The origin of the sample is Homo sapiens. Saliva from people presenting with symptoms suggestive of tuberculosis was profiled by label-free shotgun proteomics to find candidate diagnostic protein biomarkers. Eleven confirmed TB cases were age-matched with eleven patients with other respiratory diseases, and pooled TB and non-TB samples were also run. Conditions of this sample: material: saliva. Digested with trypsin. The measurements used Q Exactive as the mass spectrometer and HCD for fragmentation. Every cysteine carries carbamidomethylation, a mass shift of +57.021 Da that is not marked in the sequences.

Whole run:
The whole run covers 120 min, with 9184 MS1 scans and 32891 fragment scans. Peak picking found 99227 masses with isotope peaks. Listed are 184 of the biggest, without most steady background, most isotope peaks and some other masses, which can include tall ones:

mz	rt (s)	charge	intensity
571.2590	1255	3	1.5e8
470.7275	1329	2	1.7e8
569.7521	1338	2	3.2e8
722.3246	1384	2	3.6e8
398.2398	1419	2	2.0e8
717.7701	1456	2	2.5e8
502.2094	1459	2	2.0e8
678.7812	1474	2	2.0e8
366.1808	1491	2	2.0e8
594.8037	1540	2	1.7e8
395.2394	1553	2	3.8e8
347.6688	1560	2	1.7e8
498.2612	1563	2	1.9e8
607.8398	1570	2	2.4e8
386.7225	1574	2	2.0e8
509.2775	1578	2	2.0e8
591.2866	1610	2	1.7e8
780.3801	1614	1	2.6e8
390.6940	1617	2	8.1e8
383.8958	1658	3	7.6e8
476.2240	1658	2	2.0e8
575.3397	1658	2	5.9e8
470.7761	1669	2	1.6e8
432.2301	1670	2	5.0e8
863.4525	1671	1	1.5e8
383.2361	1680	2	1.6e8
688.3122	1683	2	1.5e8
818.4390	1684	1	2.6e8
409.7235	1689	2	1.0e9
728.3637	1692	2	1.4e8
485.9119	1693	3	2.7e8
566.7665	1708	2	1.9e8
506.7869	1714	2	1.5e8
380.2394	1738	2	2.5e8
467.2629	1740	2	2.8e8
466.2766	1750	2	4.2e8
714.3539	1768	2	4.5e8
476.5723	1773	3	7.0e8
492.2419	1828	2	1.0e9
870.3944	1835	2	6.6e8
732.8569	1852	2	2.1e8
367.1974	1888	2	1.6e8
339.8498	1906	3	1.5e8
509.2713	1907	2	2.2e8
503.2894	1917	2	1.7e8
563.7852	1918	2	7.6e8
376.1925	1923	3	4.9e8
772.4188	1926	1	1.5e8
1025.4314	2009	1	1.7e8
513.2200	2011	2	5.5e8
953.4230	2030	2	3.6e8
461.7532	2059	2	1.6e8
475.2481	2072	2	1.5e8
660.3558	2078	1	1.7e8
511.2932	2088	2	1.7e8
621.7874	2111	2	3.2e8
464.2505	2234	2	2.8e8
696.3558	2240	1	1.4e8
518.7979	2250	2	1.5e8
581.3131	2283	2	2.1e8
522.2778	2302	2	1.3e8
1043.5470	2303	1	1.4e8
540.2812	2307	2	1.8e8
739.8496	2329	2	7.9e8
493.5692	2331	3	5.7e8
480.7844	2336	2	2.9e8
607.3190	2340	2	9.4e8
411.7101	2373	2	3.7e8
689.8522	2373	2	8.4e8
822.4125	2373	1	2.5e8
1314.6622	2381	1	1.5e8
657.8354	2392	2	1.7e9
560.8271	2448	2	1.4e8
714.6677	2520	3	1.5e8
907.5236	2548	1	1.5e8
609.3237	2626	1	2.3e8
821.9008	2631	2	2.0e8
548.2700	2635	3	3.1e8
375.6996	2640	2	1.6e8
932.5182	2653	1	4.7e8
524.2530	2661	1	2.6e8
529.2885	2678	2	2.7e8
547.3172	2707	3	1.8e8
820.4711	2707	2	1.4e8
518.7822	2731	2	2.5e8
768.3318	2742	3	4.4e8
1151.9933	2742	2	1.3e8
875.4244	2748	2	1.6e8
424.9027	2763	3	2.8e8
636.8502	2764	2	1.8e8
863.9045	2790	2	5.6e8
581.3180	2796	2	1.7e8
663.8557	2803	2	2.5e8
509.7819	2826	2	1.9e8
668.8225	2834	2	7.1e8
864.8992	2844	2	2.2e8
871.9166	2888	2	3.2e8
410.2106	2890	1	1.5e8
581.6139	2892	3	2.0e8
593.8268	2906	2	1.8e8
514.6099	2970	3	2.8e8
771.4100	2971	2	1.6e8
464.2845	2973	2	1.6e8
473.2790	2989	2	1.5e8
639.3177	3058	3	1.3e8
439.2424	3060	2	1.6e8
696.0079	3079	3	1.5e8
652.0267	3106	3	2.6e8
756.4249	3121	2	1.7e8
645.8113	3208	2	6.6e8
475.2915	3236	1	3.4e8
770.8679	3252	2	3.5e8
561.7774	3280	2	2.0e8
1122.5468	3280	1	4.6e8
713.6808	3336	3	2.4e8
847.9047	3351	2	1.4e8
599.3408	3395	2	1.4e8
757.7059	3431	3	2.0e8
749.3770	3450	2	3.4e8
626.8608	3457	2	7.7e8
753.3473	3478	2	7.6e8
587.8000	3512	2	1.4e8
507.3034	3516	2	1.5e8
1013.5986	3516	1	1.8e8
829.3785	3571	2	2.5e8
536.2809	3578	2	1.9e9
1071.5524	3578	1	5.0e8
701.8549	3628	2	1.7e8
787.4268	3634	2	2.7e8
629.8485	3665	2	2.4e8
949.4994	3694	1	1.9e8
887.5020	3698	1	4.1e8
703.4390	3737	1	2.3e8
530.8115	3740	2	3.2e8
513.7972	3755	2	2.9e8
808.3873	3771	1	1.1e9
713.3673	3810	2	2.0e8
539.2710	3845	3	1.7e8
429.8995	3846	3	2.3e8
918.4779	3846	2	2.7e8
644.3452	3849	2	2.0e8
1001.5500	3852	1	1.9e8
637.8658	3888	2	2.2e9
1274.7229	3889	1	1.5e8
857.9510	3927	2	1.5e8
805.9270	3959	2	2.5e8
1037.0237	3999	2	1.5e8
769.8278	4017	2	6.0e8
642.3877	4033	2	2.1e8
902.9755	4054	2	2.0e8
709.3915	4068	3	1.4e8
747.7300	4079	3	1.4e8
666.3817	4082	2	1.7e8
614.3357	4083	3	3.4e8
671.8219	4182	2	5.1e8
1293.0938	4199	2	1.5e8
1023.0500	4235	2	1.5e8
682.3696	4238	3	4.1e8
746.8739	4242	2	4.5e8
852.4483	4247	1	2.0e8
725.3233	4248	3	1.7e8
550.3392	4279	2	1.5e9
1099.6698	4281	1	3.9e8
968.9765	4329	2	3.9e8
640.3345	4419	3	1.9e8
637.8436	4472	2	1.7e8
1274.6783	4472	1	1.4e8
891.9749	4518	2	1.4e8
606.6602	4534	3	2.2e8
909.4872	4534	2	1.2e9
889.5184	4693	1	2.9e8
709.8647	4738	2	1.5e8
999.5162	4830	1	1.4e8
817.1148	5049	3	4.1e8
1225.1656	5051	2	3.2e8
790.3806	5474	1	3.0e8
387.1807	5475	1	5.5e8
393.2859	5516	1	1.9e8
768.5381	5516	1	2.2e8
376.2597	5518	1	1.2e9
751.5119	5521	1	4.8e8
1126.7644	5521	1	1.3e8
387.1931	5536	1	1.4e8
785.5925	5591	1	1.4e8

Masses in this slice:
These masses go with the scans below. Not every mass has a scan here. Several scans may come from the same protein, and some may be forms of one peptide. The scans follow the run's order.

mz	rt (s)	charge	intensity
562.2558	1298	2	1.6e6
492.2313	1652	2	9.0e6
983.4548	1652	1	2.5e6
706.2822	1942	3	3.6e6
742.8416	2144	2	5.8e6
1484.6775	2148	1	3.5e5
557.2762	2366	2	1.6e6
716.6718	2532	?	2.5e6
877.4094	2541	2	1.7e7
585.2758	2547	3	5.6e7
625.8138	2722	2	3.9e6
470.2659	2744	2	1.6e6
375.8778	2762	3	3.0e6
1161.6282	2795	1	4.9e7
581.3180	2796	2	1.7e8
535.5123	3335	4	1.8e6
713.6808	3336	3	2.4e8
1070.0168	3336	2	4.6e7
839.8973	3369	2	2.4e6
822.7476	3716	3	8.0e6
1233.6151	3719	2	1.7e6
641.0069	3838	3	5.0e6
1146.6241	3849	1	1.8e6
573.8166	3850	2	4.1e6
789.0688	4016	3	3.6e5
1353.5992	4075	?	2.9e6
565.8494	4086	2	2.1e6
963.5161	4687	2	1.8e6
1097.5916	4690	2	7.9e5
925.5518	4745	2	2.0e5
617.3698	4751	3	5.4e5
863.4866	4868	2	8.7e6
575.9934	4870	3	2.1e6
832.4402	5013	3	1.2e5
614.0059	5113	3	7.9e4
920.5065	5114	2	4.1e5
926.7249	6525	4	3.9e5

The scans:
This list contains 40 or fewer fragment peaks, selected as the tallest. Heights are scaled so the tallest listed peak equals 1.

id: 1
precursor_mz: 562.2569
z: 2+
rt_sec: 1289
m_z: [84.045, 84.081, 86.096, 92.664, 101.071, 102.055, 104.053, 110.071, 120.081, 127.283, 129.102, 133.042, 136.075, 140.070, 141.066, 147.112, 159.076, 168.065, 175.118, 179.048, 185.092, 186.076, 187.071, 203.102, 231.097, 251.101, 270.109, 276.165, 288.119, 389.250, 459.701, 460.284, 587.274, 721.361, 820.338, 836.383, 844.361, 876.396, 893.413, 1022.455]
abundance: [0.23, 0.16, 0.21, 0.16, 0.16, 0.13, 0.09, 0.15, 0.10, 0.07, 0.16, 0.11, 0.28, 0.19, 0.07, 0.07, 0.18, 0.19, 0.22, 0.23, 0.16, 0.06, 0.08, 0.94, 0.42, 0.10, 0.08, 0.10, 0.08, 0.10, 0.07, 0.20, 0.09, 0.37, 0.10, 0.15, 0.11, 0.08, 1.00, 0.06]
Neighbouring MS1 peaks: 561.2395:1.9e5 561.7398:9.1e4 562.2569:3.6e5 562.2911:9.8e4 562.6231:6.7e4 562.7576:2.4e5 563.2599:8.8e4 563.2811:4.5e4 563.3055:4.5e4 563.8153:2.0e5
Assigned peaks: imm E-H2O (84.045), imm L/I (86.096), imm E (102.055), imm C(cam) (133.042), int EG-CO (159.076), y1+ (175.118), int EG (187.071), a2+ (203.102), b2+ (231.097), b3-H2O+ (270.109), y2+ (276.165), b3+ (288.119), y3+ (389.250), y4+ (460.284), y6+ (721.361), y7+ (836.383), y8-NH3+ (876.396), y8+ (893.413), y9+ (1022.455)
Top hit: TEGN[Deamidated]CTALTR - near certain, 99%

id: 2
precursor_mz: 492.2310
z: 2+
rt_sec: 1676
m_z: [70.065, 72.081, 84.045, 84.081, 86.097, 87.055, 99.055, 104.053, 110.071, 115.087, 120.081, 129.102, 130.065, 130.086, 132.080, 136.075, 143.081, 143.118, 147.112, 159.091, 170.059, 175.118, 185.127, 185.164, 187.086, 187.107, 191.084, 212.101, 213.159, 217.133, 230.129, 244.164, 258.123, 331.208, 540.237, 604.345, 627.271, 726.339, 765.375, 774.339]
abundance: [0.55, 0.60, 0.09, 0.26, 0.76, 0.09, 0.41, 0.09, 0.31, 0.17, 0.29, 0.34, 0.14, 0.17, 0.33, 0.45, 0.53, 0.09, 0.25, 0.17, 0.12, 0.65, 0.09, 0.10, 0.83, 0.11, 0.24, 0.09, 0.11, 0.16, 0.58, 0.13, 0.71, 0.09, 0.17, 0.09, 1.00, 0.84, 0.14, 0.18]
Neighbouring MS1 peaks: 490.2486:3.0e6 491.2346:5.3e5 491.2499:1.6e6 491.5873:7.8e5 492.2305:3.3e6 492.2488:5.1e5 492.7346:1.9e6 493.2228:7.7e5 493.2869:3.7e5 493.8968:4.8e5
Assigned peaks: imm V (72.081), imm Y (136.075), imm W (159.091), y1+ (175.118), int VS (187.107), a2+ (230.129), b2+ (258.123), y4+ (540.237), y5+ (627.271), y6+ (726.339)
Top hit: AWVSSYDR - near certain, 98%

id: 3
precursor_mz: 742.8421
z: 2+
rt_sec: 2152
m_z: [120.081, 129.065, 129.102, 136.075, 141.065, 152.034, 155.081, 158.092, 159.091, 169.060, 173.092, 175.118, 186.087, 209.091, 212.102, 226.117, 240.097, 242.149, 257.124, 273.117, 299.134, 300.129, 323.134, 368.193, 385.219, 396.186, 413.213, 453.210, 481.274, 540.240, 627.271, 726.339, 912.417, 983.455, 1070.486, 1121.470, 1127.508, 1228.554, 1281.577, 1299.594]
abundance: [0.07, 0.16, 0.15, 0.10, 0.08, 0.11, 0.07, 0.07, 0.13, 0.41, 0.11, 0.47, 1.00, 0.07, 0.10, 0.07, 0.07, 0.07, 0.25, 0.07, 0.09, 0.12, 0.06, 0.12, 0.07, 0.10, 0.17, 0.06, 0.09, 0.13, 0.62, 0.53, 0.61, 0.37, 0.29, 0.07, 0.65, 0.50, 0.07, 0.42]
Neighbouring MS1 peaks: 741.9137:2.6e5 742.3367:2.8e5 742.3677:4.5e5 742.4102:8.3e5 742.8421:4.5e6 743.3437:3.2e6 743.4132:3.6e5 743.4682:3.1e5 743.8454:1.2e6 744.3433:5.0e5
Compared with scan 2, the neutral mass is about 501.22 Da heavier. The peaks in common include scan 2's y1+, y4+, y5+ and y6+.
Assigned peaks: imm Y (136.075), int AT-H2O (155.081), a2+ (158.092), imm W (159.091), b2-NH3+ (169.060), int AT (173.092), y1+ (175.118), b2+ (186.087), b3-NH3+ (240.097), b3+ (257.124), y2-NH3+ (273.117), y3+ (453.210), y4+ (540.240), y5+ (627.271), y6+ (726.339), y7+ (912.417), y8+ (983.455), y9+ (1070.486), y10+ (1127.508), y11+ (1228.554), y12-H2O+ (1281.577), y12+ (1299.594)
Top hit: GQATGSAWVSSYDR - near certain, 99%

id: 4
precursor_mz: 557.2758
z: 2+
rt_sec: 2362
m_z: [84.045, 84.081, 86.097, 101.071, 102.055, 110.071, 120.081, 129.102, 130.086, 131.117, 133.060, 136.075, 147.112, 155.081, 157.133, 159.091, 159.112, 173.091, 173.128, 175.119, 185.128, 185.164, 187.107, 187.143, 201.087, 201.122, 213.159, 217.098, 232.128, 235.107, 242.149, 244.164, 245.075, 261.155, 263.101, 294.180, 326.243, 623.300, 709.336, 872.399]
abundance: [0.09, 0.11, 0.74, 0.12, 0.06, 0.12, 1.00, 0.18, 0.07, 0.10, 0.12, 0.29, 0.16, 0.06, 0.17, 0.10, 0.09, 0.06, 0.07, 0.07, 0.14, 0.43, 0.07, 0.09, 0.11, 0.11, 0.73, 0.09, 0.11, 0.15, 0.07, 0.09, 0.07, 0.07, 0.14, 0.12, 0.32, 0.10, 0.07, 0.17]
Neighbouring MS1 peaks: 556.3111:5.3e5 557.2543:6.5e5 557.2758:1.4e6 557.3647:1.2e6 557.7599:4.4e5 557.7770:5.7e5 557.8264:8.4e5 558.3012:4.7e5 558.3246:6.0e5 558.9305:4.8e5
Assigned peaks: imm Q-NH3 (84.045), imm L/I (86.097), imm Q (101.071), imm Y (136.075), imm W (159.091), y1+ (175.119), b2+ (242.149), y5+ (709.336), y6+ (872.399)
Top hit: LQYGWQYR - toss-up, 40%

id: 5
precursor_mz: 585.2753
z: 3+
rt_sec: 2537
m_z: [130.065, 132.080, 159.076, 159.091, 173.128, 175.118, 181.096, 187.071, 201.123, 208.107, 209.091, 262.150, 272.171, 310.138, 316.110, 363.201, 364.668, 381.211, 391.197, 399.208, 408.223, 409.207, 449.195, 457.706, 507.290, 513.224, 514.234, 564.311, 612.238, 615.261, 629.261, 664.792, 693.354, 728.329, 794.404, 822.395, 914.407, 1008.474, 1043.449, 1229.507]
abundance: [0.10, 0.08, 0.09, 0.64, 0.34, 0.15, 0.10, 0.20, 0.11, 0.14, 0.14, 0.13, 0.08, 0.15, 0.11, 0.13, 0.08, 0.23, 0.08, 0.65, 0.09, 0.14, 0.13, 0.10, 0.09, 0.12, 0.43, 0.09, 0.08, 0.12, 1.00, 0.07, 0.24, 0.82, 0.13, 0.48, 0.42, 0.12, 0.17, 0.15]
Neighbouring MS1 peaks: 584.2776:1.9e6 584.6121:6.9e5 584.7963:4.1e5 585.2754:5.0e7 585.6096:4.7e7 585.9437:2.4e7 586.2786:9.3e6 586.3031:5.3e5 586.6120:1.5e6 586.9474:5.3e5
Assigned peaks: int GE-CO (159.076), imm W (159.091), int TV-CO (173.128), y1+ (175.118), int GE (187.071), int TV (201.123), b2-H2O+ (208.107), b2-NH3+ (209.091), y2+ (262.150), b3-NH3+ (310.138), int GEE (316.110), y6++ (364.668), y3+ (399.208), b4-H2O+ (408.223), b4-NH3+ (409.207), y7-NH3++ (449.195), y7++ (457.706), b5-H2O+ (507.290), y8-H2O++ (513.224), y4+ (514.234), b6-H2O+ (564.311), y5-NH3+ (612.238), y10++ (615.261), y5+ (629.261), y11++ (664.792), b7-H2O+ (693.354), y6+ (728.329), b8-H2O+ (822.395), y7+ (914.407), b9-H2O+ (1008.474), y8+ (1043.449), y10+ (1229.507)
Top hit: QPTVVGEEWVDDHSR - near certain, 99%

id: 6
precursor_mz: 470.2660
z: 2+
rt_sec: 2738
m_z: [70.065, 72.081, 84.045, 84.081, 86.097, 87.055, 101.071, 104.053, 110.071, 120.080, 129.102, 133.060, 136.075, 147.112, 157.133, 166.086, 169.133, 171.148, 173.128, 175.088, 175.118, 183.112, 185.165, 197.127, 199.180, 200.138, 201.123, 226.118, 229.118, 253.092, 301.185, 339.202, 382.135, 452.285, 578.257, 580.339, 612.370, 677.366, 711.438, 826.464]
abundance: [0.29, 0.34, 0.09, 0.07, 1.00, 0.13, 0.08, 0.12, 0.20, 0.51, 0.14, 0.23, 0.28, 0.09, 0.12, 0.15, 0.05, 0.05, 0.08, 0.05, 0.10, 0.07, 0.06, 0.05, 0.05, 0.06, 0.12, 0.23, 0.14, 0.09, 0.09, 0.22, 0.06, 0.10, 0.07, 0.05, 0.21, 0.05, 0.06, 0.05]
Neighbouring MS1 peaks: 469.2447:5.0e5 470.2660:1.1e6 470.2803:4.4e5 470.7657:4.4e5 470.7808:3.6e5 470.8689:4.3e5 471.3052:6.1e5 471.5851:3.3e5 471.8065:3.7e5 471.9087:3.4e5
Assigned peaks: imm P (70.065), imm Q-NH3 (84.045), imm L/I (86.097), imm N (87.055), imm Q (101.071), y1+ (133.060), b2+ (226.118), y2-NH3+ (229.118), b3+ (339.202), b4+ (452.285), b5+ (580.339)
Top hit: PQLLQNIN - near certain, 98%

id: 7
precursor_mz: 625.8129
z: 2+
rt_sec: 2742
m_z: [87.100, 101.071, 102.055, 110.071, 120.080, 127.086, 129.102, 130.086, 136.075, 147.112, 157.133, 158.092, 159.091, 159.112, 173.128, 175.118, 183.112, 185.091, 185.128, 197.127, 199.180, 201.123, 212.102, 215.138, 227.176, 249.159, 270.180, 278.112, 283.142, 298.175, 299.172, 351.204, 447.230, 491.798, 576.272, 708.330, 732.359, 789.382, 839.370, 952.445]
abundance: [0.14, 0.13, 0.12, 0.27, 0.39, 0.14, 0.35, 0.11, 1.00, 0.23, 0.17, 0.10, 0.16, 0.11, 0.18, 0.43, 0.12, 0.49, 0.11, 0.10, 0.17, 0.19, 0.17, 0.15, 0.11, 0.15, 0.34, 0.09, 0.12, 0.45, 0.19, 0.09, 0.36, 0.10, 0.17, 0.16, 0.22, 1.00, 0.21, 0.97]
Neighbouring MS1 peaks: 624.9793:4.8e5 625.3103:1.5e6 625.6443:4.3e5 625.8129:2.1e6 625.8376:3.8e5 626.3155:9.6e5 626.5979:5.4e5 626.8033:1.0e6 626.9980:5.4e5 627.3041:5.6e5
Assigned peaks: imm E (102.055), imm Y (136.075), int AI-CO (157.133), a2+ (158.092), y1+ (175.118), int AI (185.128), int YGG (278.112), b3+ (299.172), y5+ (447.230), b6+ (576.272), y8+ (732.359), y9+ (789.382), y10+ (952.445)
Top hit: [Carbamyl]-AAIYGGVEGGGTR - likely, 80%

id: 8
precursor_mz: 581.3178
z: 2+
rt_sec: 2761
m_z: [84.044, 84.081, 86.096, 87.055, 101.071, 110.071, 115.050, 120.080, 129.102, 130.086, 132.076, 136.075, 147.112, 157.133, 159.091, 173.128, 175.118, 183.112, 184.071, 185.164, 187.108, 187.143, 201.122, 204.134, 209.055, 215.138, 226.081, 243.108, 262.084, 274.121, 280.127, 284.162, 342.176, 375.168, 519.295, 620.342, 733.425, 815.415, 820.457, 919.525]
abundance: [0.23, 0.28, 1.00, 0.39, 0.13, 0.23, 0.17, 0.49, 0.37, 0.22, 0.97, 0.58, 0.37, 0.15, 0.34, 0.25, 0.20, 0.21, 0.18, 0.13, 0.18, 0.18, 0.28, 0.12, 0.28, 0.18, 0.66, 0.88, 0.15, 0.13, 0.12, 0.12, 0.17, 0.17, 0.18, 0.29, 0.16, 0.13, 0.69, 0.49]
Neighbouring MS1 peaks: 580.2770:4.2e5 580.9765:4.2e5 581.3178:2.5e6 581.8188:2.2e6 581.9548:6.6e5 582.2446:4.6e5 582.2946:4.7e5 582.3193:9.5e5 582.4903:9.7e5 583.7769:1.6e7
Assigned peaks: imm Q-NH3 (84.044), imm K-NH3 (84.081), imm L/I (86.096), a1+ (87.055), imm Q (101.071), y1-H2O+ (129.102), y1-NH3+ (130.086), y1+ (147.112), int SL-CO (173.128), int SL-H2O (183.112), int VS (187.108), int LT-CO (187.143), int SL (201.122), int LT (215.138), b2-NH3+ (226.081), b2+ (243.108), int TC (262.084), int CL (274.121), b3+ (342.176), int LTC (375.168), y4+ (519.295), y5+ (620.342), y6+ (733.425), y7+ (820.457), y8+ (919.525)
Top hit: NQVSLTCLVK - near certain, 99%

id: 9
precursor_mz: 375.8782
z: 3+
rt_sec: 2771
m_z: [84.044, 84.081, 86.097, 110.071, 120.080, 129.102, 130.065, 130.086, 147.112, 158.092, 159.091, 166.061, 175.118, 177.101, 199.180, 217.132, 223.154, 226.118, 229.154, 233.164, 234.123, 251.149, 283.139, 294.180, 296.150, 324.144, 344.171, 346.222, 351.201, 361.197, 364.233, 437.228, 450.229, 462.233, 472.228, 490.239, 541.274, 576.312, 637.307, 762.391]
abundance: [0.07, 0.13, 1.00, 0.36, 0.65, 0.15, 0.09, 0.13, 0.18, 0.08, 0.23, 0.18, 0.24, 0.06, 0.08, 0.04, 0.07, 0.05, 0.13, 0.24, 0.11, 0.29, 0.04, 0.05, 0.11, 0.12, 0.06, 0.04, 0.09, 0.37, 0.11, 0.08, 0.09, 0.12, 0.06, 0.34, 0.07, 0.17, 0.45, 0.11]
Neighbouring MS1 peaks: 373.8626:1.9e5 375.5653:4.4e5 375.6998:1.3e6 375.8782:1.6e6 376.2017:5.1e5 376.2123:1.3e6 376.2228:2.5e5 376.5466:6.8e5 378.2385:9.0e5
Assigned peaks: imm Q-NH3 (84.044), imm K-NH3 (84.081), imm L/I (86.097), imm H (110.071), imm F (120.080), y1-H2O+ (129.102), y1-NH3+ (130.086), y1+ (147.112), imm W (159.091), a2+ (199.180), int IH-CO (223.154), int PQ (226.118), int IH (251.149), int PQG (283.139), y2+ (294.180), int HW-CO (296.150), int HW (324.144), b3-H2O+ (346.222), y3+ (351.201), b3+ (364.233), int IHW (437.228), y7++ (450.229), y4-NH3+ (462.233), y5+ (576.312), y6+ (762.391)
Top hit: LIHWPQGFK - near certain, 99%

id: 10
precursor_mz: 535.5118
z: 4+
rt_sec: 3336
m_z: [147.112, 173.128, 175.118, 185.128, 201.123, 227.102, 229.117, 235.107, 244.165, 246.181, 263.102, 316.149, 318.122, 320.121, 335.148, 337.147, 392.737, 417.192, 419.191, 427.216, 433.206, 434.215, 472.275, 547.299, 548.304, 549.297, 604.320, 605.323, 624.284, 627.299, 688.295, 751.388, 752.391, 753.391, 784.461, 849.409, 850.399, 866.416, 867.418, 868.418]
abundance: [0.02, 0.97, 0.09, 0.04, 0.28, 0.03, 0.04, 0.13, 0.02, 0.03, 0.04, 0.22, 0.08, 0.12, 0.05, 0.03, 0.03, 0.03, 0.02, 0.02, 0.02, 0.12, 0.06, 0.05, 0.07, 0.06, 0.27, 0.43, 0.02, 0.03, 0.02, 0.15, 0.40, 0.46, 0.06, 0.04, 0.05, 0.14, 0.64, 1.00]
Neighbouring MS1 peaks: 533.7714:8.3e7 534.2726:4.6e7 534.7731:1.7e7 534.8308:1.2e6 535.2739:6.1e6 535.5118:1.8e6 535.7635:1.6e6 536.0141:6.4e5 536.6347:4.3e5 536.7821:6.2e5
Assigned peaks: y1+ (147.112), y2+ (246.181), b4+ (427.216), y4+ (472.275), y11++ (627.299), b6+ (688.295), b8-H2O+ (868.418)
Top hit: TPEVTCVVVDVSHEDPEVK - very likely, 90%

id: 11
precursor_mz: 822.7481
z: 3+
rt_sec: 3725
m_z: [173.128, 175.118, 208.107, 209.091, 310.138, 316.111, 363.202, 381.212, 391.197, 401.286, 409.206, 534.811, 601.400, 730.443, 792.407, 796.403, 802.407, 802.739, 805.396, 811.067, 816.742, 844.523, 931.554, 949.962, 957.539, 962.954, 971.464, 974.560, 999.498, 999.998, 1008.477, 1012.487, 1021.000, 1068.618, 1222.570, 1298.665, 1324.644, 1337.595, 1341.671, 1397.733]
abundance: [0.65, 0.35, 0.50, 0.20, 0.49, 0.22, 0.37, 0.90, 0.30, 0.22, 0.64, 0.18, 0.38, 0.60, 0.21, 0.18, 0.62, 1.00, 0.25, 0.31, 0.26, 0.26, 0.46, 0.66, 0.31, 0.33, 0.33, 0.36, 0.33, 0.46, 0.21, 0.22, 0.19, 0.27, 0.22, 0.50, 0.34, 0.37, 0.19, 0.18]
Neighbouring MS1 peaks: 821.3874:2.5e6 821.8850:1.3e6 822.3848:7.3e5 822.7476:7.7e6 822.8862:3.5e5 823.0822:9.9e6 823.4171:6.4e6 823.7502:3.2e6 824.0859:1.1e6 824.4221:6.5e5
Assigned peaks: y1+ (175.118), b2-H2O+ (208.107), b2-NH3+ (209.091), b3-NH3+ (310.138), int GEE (316.111), y3+ (401.286), b4-NH3+ (409.206), y5+ (601.400), y6+ (730.443), y13-NH3++ (805.396), prec-H2O+++ (816.742), y8-NH3+ (957.539), y16-NH3++ (962.954), y16++ (971.464), y8+ (974.560), b9-H2O+ (1008.477), y17-NH3++ (1012.487), y17++ (1021.000), b11-H2O+ (1222.570), y11-NH3+ (1324.644), b12-H2O+ (1337.595), y11+ (1341.671)
Top hit: QPTVVGEEWVDDHSR[Deamidated]ETVILR - toss-up, 40%

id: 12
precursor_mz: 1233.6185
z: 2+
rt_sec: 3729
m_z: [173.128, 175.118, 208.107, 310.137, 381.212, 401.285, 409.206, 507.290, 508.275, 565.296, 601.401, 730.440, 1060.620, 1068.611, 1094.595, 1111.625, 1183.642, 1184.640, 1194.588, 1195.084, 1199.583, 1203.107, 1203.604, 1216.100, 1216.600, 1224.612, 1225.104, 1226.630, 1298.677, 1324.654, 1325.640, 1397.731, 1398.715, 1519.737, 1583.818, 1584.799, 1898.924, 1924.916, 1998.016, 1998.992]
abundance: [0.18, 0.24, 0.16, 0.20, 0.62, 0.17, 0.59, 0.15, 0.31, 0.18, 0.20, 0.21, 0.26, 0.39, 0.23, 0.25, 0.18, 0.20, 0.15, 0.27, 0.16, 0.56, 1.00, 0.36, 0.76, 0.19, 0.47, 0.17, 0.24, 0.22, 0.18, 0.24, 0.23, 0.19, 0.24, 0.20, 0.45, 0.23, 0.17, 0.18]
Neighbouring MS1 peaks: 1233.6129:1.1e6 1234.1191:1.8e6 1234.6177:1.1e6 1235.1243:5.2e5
Assigned peaks: nothing assigned
Top hit: unknown

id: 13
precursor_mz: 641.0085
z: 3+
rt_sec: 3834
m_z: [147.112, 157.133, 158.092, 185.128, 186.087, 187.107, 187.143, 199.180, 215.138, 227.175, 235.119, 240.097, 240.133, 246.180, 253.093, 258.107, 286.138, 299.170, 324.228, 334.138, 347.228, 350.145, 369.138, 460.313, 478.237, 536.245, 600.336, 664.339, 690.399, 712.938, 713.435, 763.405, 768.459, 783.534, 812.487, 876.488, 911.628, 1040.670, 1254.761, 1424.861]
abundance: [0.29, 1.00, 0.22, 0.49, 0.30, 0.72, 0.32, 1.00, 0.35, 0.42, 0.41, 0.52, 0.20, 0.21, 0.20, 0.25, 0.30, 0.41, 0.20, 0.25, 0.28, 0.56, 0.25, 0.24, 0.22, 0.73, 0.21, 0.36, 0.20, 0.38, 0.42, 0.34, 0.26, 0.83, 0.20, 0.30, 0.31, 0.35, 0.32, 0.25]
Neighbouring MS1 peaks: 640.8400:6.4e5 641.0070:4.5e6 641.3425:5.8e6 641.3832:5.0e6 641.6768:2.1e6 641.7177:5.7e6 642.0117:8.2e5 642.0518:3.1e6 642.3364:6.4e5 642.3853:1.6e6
Assigned peaks: y2+ (187.107), a2+ (199.180), b2+ (227.175), int ADV (286.138), int FAD (334.138), int PHD (350.145), int KPHD (478.237), y5+ (536.245), y6+ (664.339), y7+ (763.405), y8+ (876.488)
Top hit: LLEQEFADVIVKPHDPA - very likely, 90%

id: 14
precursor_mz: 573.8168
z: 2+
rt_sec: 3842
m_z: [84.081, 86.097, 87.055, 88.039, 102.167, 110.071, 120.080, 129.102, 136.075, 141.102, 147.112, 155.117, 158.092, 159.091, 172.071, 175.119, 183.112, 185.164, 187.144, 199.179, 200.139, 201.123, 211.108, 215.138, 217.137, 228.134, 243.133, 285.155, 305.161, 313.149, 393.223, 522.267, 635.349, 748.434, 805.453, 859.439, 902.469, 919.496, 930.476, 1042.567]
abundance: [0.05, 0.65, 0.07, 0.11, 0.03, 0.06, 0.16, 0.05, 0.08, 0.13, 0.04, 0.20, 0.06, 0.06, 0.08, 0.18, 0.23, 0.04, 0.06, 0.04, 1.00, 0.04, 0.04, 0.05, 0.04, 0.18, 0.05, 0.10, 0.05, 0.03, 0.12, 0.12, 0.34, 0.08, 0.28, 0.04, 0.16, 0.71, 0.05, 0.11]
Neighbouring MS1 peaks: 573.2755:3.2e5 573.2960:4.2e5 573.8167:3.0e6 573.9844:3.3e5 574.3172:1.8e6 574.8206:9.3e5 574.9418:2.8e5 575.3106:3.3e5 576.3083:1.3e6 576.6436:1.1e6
Assigned peaks: imm L/I (86.097), a1+ (87.055), imm F (120.080), y1-NH3+ (158.092), int NG (172.071), y1+ (175.119), a2+ (200.139), b2-NH3+ (211.108), int IE-CO (215.138), b2+ (228.134), int IE (243.133), int ING (285.155), y2-NH3+ (305.161), y3+ (393.223), y4+ (522.267), y5+ (635.349), y6+ (748.434), y7+ (805.453), y8-NH3+ (902.469), y8+ (919.496)
Top hit: NINGIIEAFR - near certain, 99%

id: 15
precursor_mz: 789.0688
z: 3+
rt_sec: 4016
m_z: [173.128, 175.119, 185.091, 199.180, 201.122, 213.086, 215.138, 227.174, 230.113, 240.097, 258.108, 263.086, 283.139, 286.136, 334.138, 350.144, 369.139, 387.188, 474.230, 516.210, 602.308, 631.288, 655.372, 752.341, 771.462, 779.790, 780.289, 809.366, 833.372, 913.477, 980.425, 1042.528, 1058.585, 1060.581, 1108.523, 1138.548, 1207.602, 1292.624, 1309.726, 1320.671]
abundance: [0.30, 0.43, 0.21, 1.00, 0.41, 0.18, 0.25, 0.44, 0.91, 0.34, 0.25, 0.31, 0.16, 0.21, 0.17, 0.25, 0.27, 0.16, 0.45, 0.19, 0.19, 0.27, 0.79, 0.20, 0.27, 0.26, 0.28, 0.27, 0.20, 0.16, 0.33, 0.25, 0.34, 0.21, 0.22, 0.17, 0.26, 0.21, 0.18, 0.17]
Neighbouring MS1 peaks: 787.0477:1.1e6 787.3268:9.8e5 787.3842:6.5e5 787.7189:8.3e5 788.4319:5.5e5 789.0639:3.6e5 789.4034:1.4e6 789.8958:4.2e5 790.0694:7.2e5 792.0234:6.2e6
Relative to scan 13, the neutral mass is about 444.18 Da heavier. Shared peaks include scan 13's b2+. Shifted by that mass: scan 13's y2+ to 631.288 (y6+ here), y5+ to 980.425 (y9+ here), y6+ to 1108.523 (y10+ here), y7+ to 1207.602 (y11+ here), y8+ to 1320.671 (y12+ here).
Assigned peaks: a2+ (199.180), b2+ (227.174), y2+ (263.086), int ADV (286.136), int FAD (334.138), int PHD (350.144), int ATVD (387.188), y6+ (631.288), y9+ (980.425), y10+ (1108.523), y11+ (1207.602), y12+ (1320.671)
Top hit: LLEQEFADVIVKPHDPATVDE - very likely, 90%

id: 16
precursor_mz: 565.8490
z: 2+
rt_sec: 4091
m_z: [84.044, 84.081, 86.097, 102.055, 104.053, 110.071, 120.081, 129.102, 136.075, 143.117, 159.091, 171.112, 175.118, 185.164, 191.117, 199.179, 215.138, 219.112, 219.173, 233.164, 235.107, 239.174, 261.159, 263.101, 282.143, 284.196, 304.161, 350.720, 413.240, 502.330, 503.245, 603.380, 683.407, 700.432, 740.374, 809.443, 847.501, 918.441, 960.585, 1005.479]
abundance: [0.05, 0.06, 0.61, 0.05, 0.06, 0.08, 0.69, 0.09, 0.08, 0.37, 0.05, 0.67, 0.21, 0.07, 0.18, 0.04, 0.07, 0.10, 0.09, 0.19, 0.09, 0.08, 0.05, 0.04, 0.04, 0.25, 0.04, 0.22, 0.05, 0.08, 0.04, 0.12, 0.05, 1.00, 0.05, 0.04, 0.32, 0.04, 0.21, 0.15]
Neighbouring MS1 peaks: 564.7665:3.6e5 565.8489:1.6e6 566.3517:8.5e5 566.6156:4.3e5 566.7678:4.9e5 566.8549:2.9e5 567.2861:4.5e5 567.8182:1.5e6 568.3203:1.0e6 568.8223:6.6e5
Assigned peaks: imm L/I (86.097), imm F (120.081), a2+ (143.117), b2+ (171.112), y1+ (175.118), int TL (215.138), int LF-CO (233.164), int LF (261.159), b3+ (284.196), y6++ (350.720), int PTTL (413.240), y4+ (502.330), y5+ (603.380), y6-NH3+ (683.407), y6+ (700.432), y7+ (847.501), y8+ (960.585)
Top hit: AVLFPTTLIR - near certain, 99%

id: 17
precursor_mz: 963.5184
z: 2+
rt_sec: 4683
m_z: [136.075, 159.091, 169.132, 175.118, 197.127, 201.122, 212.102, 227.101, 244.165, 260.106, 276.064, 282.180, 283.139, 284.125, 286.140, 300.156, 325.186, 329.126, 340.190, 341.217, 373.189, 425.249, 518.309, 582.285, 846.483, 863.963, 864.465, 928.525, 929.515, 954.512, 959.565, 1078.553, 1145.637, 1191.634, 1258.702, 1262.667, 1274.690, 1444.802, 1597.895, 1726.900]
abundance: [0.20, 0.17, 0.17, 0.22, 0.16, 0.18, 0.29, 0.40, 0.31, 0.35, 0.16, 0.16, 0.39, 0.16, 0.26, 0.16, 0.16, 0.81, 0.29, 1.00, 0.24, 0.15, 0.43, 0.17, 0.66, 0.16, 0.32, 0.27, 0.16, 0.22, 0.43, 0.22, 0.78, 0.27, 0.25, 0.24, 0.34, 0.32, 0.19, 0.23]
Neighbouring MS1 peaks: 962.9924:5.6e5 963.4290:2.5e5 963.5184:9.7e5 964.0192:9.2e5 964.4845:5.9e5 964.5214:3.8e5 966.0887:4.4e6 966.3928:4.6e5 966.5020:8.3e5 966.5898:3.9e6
Assigned peaks: int GGP (212.102), y2+ (244.165), int LGGP (325.186), b3+ (329.126), y3+ (341.217), prec-H2O++ (954.512), y11+ (1145.637), y12+ (1258.702), y15+ (1597.895)
Top hit: CPAPELLGGPSVFLFPPK - toss-up, 50%

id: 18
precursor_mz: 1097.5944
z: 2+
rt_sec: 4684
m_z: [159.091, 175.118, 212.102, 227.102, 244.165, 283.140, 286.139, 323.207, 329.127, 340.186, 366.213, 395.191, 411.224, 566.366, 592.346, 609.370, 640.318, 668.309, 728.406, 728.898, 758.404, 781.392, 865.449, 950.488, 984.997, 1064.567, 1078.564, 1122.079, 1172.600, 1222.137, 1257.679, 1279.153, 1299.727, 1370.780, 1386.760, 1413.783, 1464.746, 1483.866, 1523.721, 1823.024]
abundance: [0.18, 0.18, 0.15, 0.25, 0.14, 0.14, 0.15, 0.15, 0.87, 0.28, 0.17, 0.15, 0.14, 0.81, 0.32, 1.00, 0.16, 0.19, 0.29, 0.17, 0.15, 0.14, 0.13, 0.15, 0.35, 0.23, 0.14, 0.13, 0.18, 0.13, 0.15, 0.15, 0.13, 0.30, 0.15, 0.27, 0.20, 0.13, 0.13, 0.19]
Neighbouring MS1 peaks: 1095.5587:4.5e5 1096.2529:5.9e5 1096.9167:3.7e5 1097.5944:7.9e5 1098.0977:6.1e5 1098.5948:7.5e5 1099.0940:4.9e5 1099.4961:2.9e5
Assigned peaks: int GGP (212.102), y2+ (244.165), b3+ (329.127), int PEL (340.186), int PPK[Carbamyl] (366.213), int PAPE (395.191), int APEL (411.224), y5-NH3+ (592.346), y5+ (609.370), b6+ (668.309), b7+ (781.392), y13+ (1413.783)
Top hit: CPAPELLGGPSVFLFPPK[Carbamyl]PK - long shot, 30%

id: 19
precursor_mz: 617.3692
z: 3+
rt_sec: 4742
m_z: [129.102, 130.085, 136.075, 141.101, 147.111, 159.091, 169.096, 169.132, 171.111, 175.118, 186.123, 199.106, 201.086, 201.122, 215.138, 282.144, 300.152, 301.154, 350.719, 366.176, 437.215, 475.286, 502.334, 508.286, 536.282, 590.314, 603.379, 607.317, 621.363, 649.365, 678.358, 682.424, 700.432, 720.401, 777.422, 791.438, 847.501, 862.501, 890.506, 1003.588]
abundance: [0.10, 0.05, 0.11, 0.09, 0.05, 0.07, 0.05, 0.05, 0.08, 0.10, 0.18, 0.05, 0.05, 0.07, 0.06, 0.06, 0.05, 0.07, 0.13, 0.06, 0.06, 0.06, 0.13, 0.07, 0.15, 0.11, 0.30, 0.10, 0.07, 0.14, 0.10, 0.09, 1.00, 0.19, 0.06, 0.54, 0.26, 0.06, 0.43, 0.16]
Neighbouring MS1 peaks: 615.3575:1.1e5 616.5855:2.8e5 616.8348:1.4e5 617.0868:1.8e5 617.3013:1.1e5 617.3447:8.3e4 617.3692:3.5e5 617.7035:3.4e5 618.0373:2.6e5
Relative to scan 16, the neutral mass is about 719.40 Da heavier. Recurring here: that scan's y1+, y4+, y5+, y6+, y6++ and y7+. Shifted by that mass: scan 16's b2+ to 890.506 (b9+ here), b3+ to 1003.588 (b10+ here).
Assigned peaks: int AV (171.111), y1+ (175.118), int PT (199.106), int TL (215.138), int PTT-H2O (282.144), int PTT (300.152), y6++ (350.719), int DHL (366.176), int DHLA (437.215), y4+ (502.334), a5+ (508.286), b5+ (536.282), y5+ (603.379), b6+ (649.365), y6-H2O+ (682.424), y6+ (700.432), b7+ (720.401), b8+ (791.438), y7+ (847.501), b9+ (890.506), b10+ (1003.588)
Top hit: LAVDHLAAVLFPTTLIR - near certain, 99%

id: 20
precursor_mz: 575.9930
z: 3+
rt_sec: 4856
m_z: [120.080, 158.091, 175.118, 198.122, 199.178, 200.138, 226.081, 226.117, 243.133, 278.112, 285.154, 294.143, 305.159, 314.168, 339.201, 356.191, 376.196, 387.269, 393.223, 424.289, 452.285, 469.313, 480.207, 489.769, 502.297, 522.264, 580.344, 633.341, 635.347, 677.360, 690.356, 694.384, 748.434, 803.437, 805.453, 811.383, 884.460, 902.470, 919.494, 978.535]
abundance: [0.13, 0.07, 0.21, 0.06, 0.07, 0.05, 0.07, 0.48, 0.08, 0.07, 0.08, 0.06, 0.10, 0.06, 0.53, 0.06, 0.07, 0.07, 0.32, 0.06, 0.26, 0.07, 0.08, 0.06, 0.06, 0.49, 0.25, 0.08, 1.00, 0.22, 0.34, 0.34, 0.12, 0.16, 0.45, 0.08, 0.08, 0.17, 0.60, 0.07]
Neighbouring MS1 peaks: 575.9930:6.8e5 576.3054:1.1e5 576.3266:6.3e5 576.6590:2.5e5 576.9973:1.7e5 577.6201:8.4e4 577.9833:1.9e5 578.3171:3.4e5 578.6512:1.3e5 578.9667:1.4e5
Relative to scan 14, this peptide measures about 579.34 Da heavier. The peaks in common include scan 14's y1+, y3+, y4+, y5+, y6+, y7+ and y8+.
Assigned peaks: imm F (120.080), y1-NH3+ (158.091), y1+ (175.118), a2+ (198.122), b2+ (226.117), int IE (243.133), int ING (285.154), y2-NH3+ (305.159), int IEA (314.168), b3+ (339.201), int LQN (356.191), y3-NH3+ (376.196), y3+ (393.223), a4+ (424.289), b4+ (452.285), y4+ (522.264), b5+ (580.344), y5+ (635.347), b6-NH3+ (677.360), b6+ (694.384), y6+ (748.434), y7+ (805.453), y8-NH3+ (902.470), y8+ (919.494), b9+ (978.535)
Top hit: PQLLQNINGIIEAFR - near certain, 99%

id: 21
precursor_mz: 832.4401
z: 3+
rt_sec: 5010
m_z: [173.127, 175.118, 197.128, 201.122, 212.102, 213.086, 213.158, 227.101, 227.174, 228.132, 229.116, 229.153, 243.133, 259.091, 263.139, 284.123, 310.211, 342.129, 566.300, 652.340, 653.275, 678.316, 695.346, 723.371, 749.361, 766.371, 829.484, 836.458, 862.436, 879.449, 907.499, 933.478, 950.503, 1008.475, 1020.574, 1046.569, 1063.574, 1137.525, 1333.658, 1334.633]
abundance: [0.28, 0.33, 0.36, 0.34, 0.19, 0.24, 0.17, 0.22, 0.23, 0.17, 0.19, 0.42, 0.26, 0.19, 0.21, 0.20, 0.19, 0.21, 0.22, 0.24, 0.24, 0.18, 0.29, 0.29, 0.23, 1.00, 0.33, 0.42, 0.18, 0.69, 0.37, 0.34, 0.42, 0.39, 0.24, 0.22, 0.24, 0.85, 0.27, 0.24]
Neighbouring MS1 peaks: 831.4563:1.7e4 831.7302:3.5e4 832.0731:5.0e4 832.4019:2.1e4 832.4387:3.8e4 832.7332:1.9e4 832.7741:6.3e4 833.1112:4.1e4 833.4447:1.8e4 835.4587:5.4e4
Assigned peaks: y1+ (175.118), int PV (197.128), b2+ (213.086), int VL (213.158), int EP (227.101), int LL (227.174), int LE (243.133), int EE (259.091), int PVL (310.211), int PDE (342.129), y4+ (566.300), b6+ (653.275), y5-NH3+ (678.316), y5+ (695.346), y6-NH3+ (749.361), b7+ (766.371), y7-NH3+ (862.436), b8+ (879.449), y8-NH3+ (933.478), y8+ (950.503), b9+ (1008.475), y9-NH3+ (1046.569), y9+ (1063.574), b10+ (1137.525), b12+ (1333.658)
Top hit: DPDEPVLLEEPVVLALAEK[Carbamyl]YGR - very likely, 90%

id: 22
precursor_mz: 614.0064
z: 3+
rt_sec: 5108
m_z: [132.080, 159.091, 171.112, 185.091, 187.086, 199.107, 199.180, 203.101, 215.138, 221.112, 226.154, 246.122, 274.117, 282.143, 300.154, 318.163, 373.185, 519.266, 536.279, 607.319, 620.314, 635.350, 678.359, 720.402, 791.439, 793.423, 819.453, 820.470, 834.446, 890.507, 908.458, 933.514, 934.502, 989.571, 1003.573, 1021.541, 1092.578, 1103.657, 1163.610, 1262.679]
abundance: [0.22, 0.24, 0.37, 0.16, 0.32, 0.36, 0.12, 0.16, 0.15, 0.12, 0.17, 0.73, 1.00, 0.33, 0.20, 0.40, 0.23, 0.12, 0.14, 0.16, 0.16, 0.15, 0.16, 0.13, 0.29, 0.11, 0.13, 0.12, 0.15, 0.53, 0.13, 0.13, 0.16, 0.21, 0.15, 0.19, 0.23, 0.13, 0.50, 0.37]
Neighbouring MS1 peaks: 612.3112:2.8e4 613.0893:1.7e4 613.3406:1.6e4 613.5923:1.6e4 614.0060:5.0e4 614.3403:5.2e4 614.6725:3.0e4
Assigned peaks: imm W (159.091), int AV (171.112), int PT (199.107), y2-H2O+ (203.101), y2+ (221.112), a2+ (246.122), b2+ (274.117), y3-H2O+ (300.154), y3+ (318.163), b3+ (373.185), y8+ (819.453), b8+ (908.458), b9+ (1021.541), b10+ (1092.578), b11+ (1163.610), b12+ (1262.679)
Top hit: SWVLAVDHLAAVLFPTT - near certain, 99%

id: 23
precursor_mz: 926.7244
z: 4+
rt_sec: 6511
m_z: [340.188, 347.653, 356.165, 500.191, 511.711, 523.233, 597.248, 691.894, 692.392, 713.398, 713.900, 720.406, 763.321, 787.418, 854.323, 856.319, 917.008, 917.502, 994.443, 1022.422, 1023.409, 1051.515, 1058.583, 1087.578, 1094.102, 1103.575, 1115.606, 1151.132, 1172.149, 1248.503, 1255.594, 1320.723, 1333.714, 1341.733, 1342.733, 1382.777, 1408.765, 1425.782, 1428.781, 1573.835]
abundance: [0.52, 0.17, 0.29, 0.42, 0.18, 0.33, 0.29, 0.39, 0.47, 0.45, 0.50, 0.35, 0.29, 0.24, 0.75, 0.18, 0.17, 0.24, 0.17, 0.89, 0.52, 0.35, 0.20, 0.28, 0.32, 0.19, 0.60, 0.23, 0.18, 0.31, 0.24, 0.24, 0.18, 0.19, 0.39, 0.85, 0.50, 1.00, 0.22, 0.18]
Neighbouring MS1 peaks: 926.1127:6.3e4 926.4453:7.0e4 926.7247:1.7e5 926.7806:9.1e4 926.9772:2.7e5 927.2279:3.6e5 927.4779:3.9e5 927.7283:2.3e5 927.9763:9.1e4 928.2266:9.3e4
Assigned peaks: int PEL (340.188), b6++ (347.653), b4+ (500.191), b9++ (511.711), int PPCPA (523.233), b5+ (597.248), y12++ (713.398), y12++ isotope (713.900), y6+ (720.406), b7+ (854.323), y15++ (917.008), y15++ isotope (917.502), b9+ (1022.422), y18++ (1058.583), y9+ (1103.575), y20++ (1115.606), y21++ (1172.149), b11+ (1248.503), y24++ (1341.733), y12-NH3+ (1408.765), y12+ (1425.782)
Top hit: THTCPPCPAPELLGGPSVFLFPPKPK[Carbamyl]DTLMISR - long shot, 25%; or THTCPPCPAPELLGGPSVFLFPPK[Carbamyl]PKDTLMISR - long shot, 5%

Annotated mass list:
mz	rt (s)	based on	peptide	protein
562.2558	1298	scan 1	TEGN[Deamidated]CTALTR	CRNN
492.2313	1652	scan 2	AWVSSYDR	CRNN
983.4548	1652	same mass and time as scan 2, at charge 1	AWVSSYDR	CRNN
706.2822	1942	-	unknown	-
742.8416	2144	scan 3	GQATGSAWVSSYDR	CRNN
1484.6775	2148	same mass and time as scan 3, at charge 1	GQATGSAWVSSYDR	CRNN
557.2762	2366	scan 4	LQYGWQYR (only a guess)	LEG1, if the peptide is right
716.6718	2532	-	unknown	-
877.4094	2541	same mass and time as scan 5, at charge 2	QPTVVGEEWVDDHSR	CRNN
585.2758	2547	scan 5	QPTVVGEEWVDDHSR	CRNN
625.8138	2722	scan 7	[Carbamyl]-AAIYGGVEGGGTR (uncertain)	NAGK, if the peptide is right
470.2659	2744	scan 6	PQLLQNIN	CRNN
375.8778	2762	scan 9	LIHWPQGFK	AKR1B10 (or a close relative)
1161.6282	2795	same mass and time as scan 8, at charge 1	NQVSLTCLVK	Immunoglobulin gamma-1 heavy chain (P0DOX5) (or a close relative)
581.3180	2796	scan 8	NQVSLTCLVK	Immunoglobulin gamma-1 heavy chain (P0DOX5) (or a close relative)
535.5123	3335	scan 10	TPEVTCVVVDVSHEDPEVK	Immunoglobulin gamma-1 heavy chain (P0DOX5) (or a close relative)
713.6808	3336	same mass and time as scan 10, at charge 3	TPEVTCVVVDVSHEDPEVK	Immunoglobulin gamma-1 heavy chain (P0DOX5) (or a close relative)
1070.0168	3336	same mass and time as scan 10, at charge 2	TPEVTCVVVDVSHEDPEVK	Immunoglobulin gamma-1 heavy chain (P0DOX5) (or a close relative)
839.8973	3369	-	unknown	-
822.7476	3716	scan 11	QPTVVGEEWVDDHSR[Deamidated]ETVILR (only a guess)	CRNN, if the peptide is right
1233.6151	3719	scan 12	unknown	-
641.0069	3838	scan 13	LLEQEFADVIVKPHDPA	CRNN
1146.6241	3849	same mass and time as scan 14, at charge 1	NINGIIEAFR	CRNN
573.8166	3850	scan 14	NINGIIEAFR	CRNN
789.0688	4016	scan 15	LLEQEFADVIVKPHDPATVDE	CRNN
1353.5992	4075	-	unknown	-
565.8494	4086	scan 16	AVLFPTTLIR	LEG1
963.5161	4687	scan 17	CPAPELLGGPSVFLFPPK (uncertain)	Immunoglobulin gamma-1 heavy chain (P0DOX5) (or a close relative), if the peptide is right
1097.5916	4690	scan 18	CPAPELLGGPSVFLFPPK[Carbamyl]PK (only a guess)	Immunoglobulin gamma-1 heavy chain (P0DOX5) (or a close relative), if the peptide is right
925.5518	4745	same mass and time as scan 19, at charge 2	LAVDHLAAVLFPTTLIR	LEG1
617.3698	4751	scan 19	LAVDHLAAVLFPTTLIR	LEG1
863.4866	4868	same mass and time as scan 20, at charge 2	PQLLQNINGIIEAFR	CRNN
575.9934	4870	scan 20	PQLLQNINGIIEAFR	CRNN
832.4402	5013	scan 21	DPDEPVLLEEPVVLALAEK[Carbamyl]YGR	AKR1A1
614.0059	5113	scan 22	SWVLAVDHLAAVLFPTT	LEG1
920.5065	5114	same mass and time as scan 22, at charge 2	SWVLAVDHLAAVLFPTT	LEG1
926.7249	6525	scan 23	THTCPPCPAPELLGGPSVFLFPPKPK[Carbamyl]DTLMISR (only a guess)	Immunoglobulin gamma-1 heavy chain (P0DOX5) (or a close relative), if the peptide is right

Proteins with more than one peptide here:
- Scans 1, 2, 3, 5, 6, 13, 14, 15 and 20: 9 peptides of Cornulin (CRNN, Q9UBG3). These scans cover residues 2-16, 21-30, 36-56, 156-169 and 434-448 of its 495 residues. Scan 11 may belong here too.
- Scans 8 and 10: 2 peptides of Immunoglobulin gamma-1 heavy chain (P0DOX5). These scans cover residues 258-276 and 363-372 of its 449 residues. Each could also come from a close relative. Scans 17, 18 and 23 may belong here too.
- Scans 16, 19 and 22: 3 peptides of Protein LEG1 homolog (LEG1, Q6P5S2). These scans cover residues 239-258 of its 330 residues. Scan 4 may belong here too.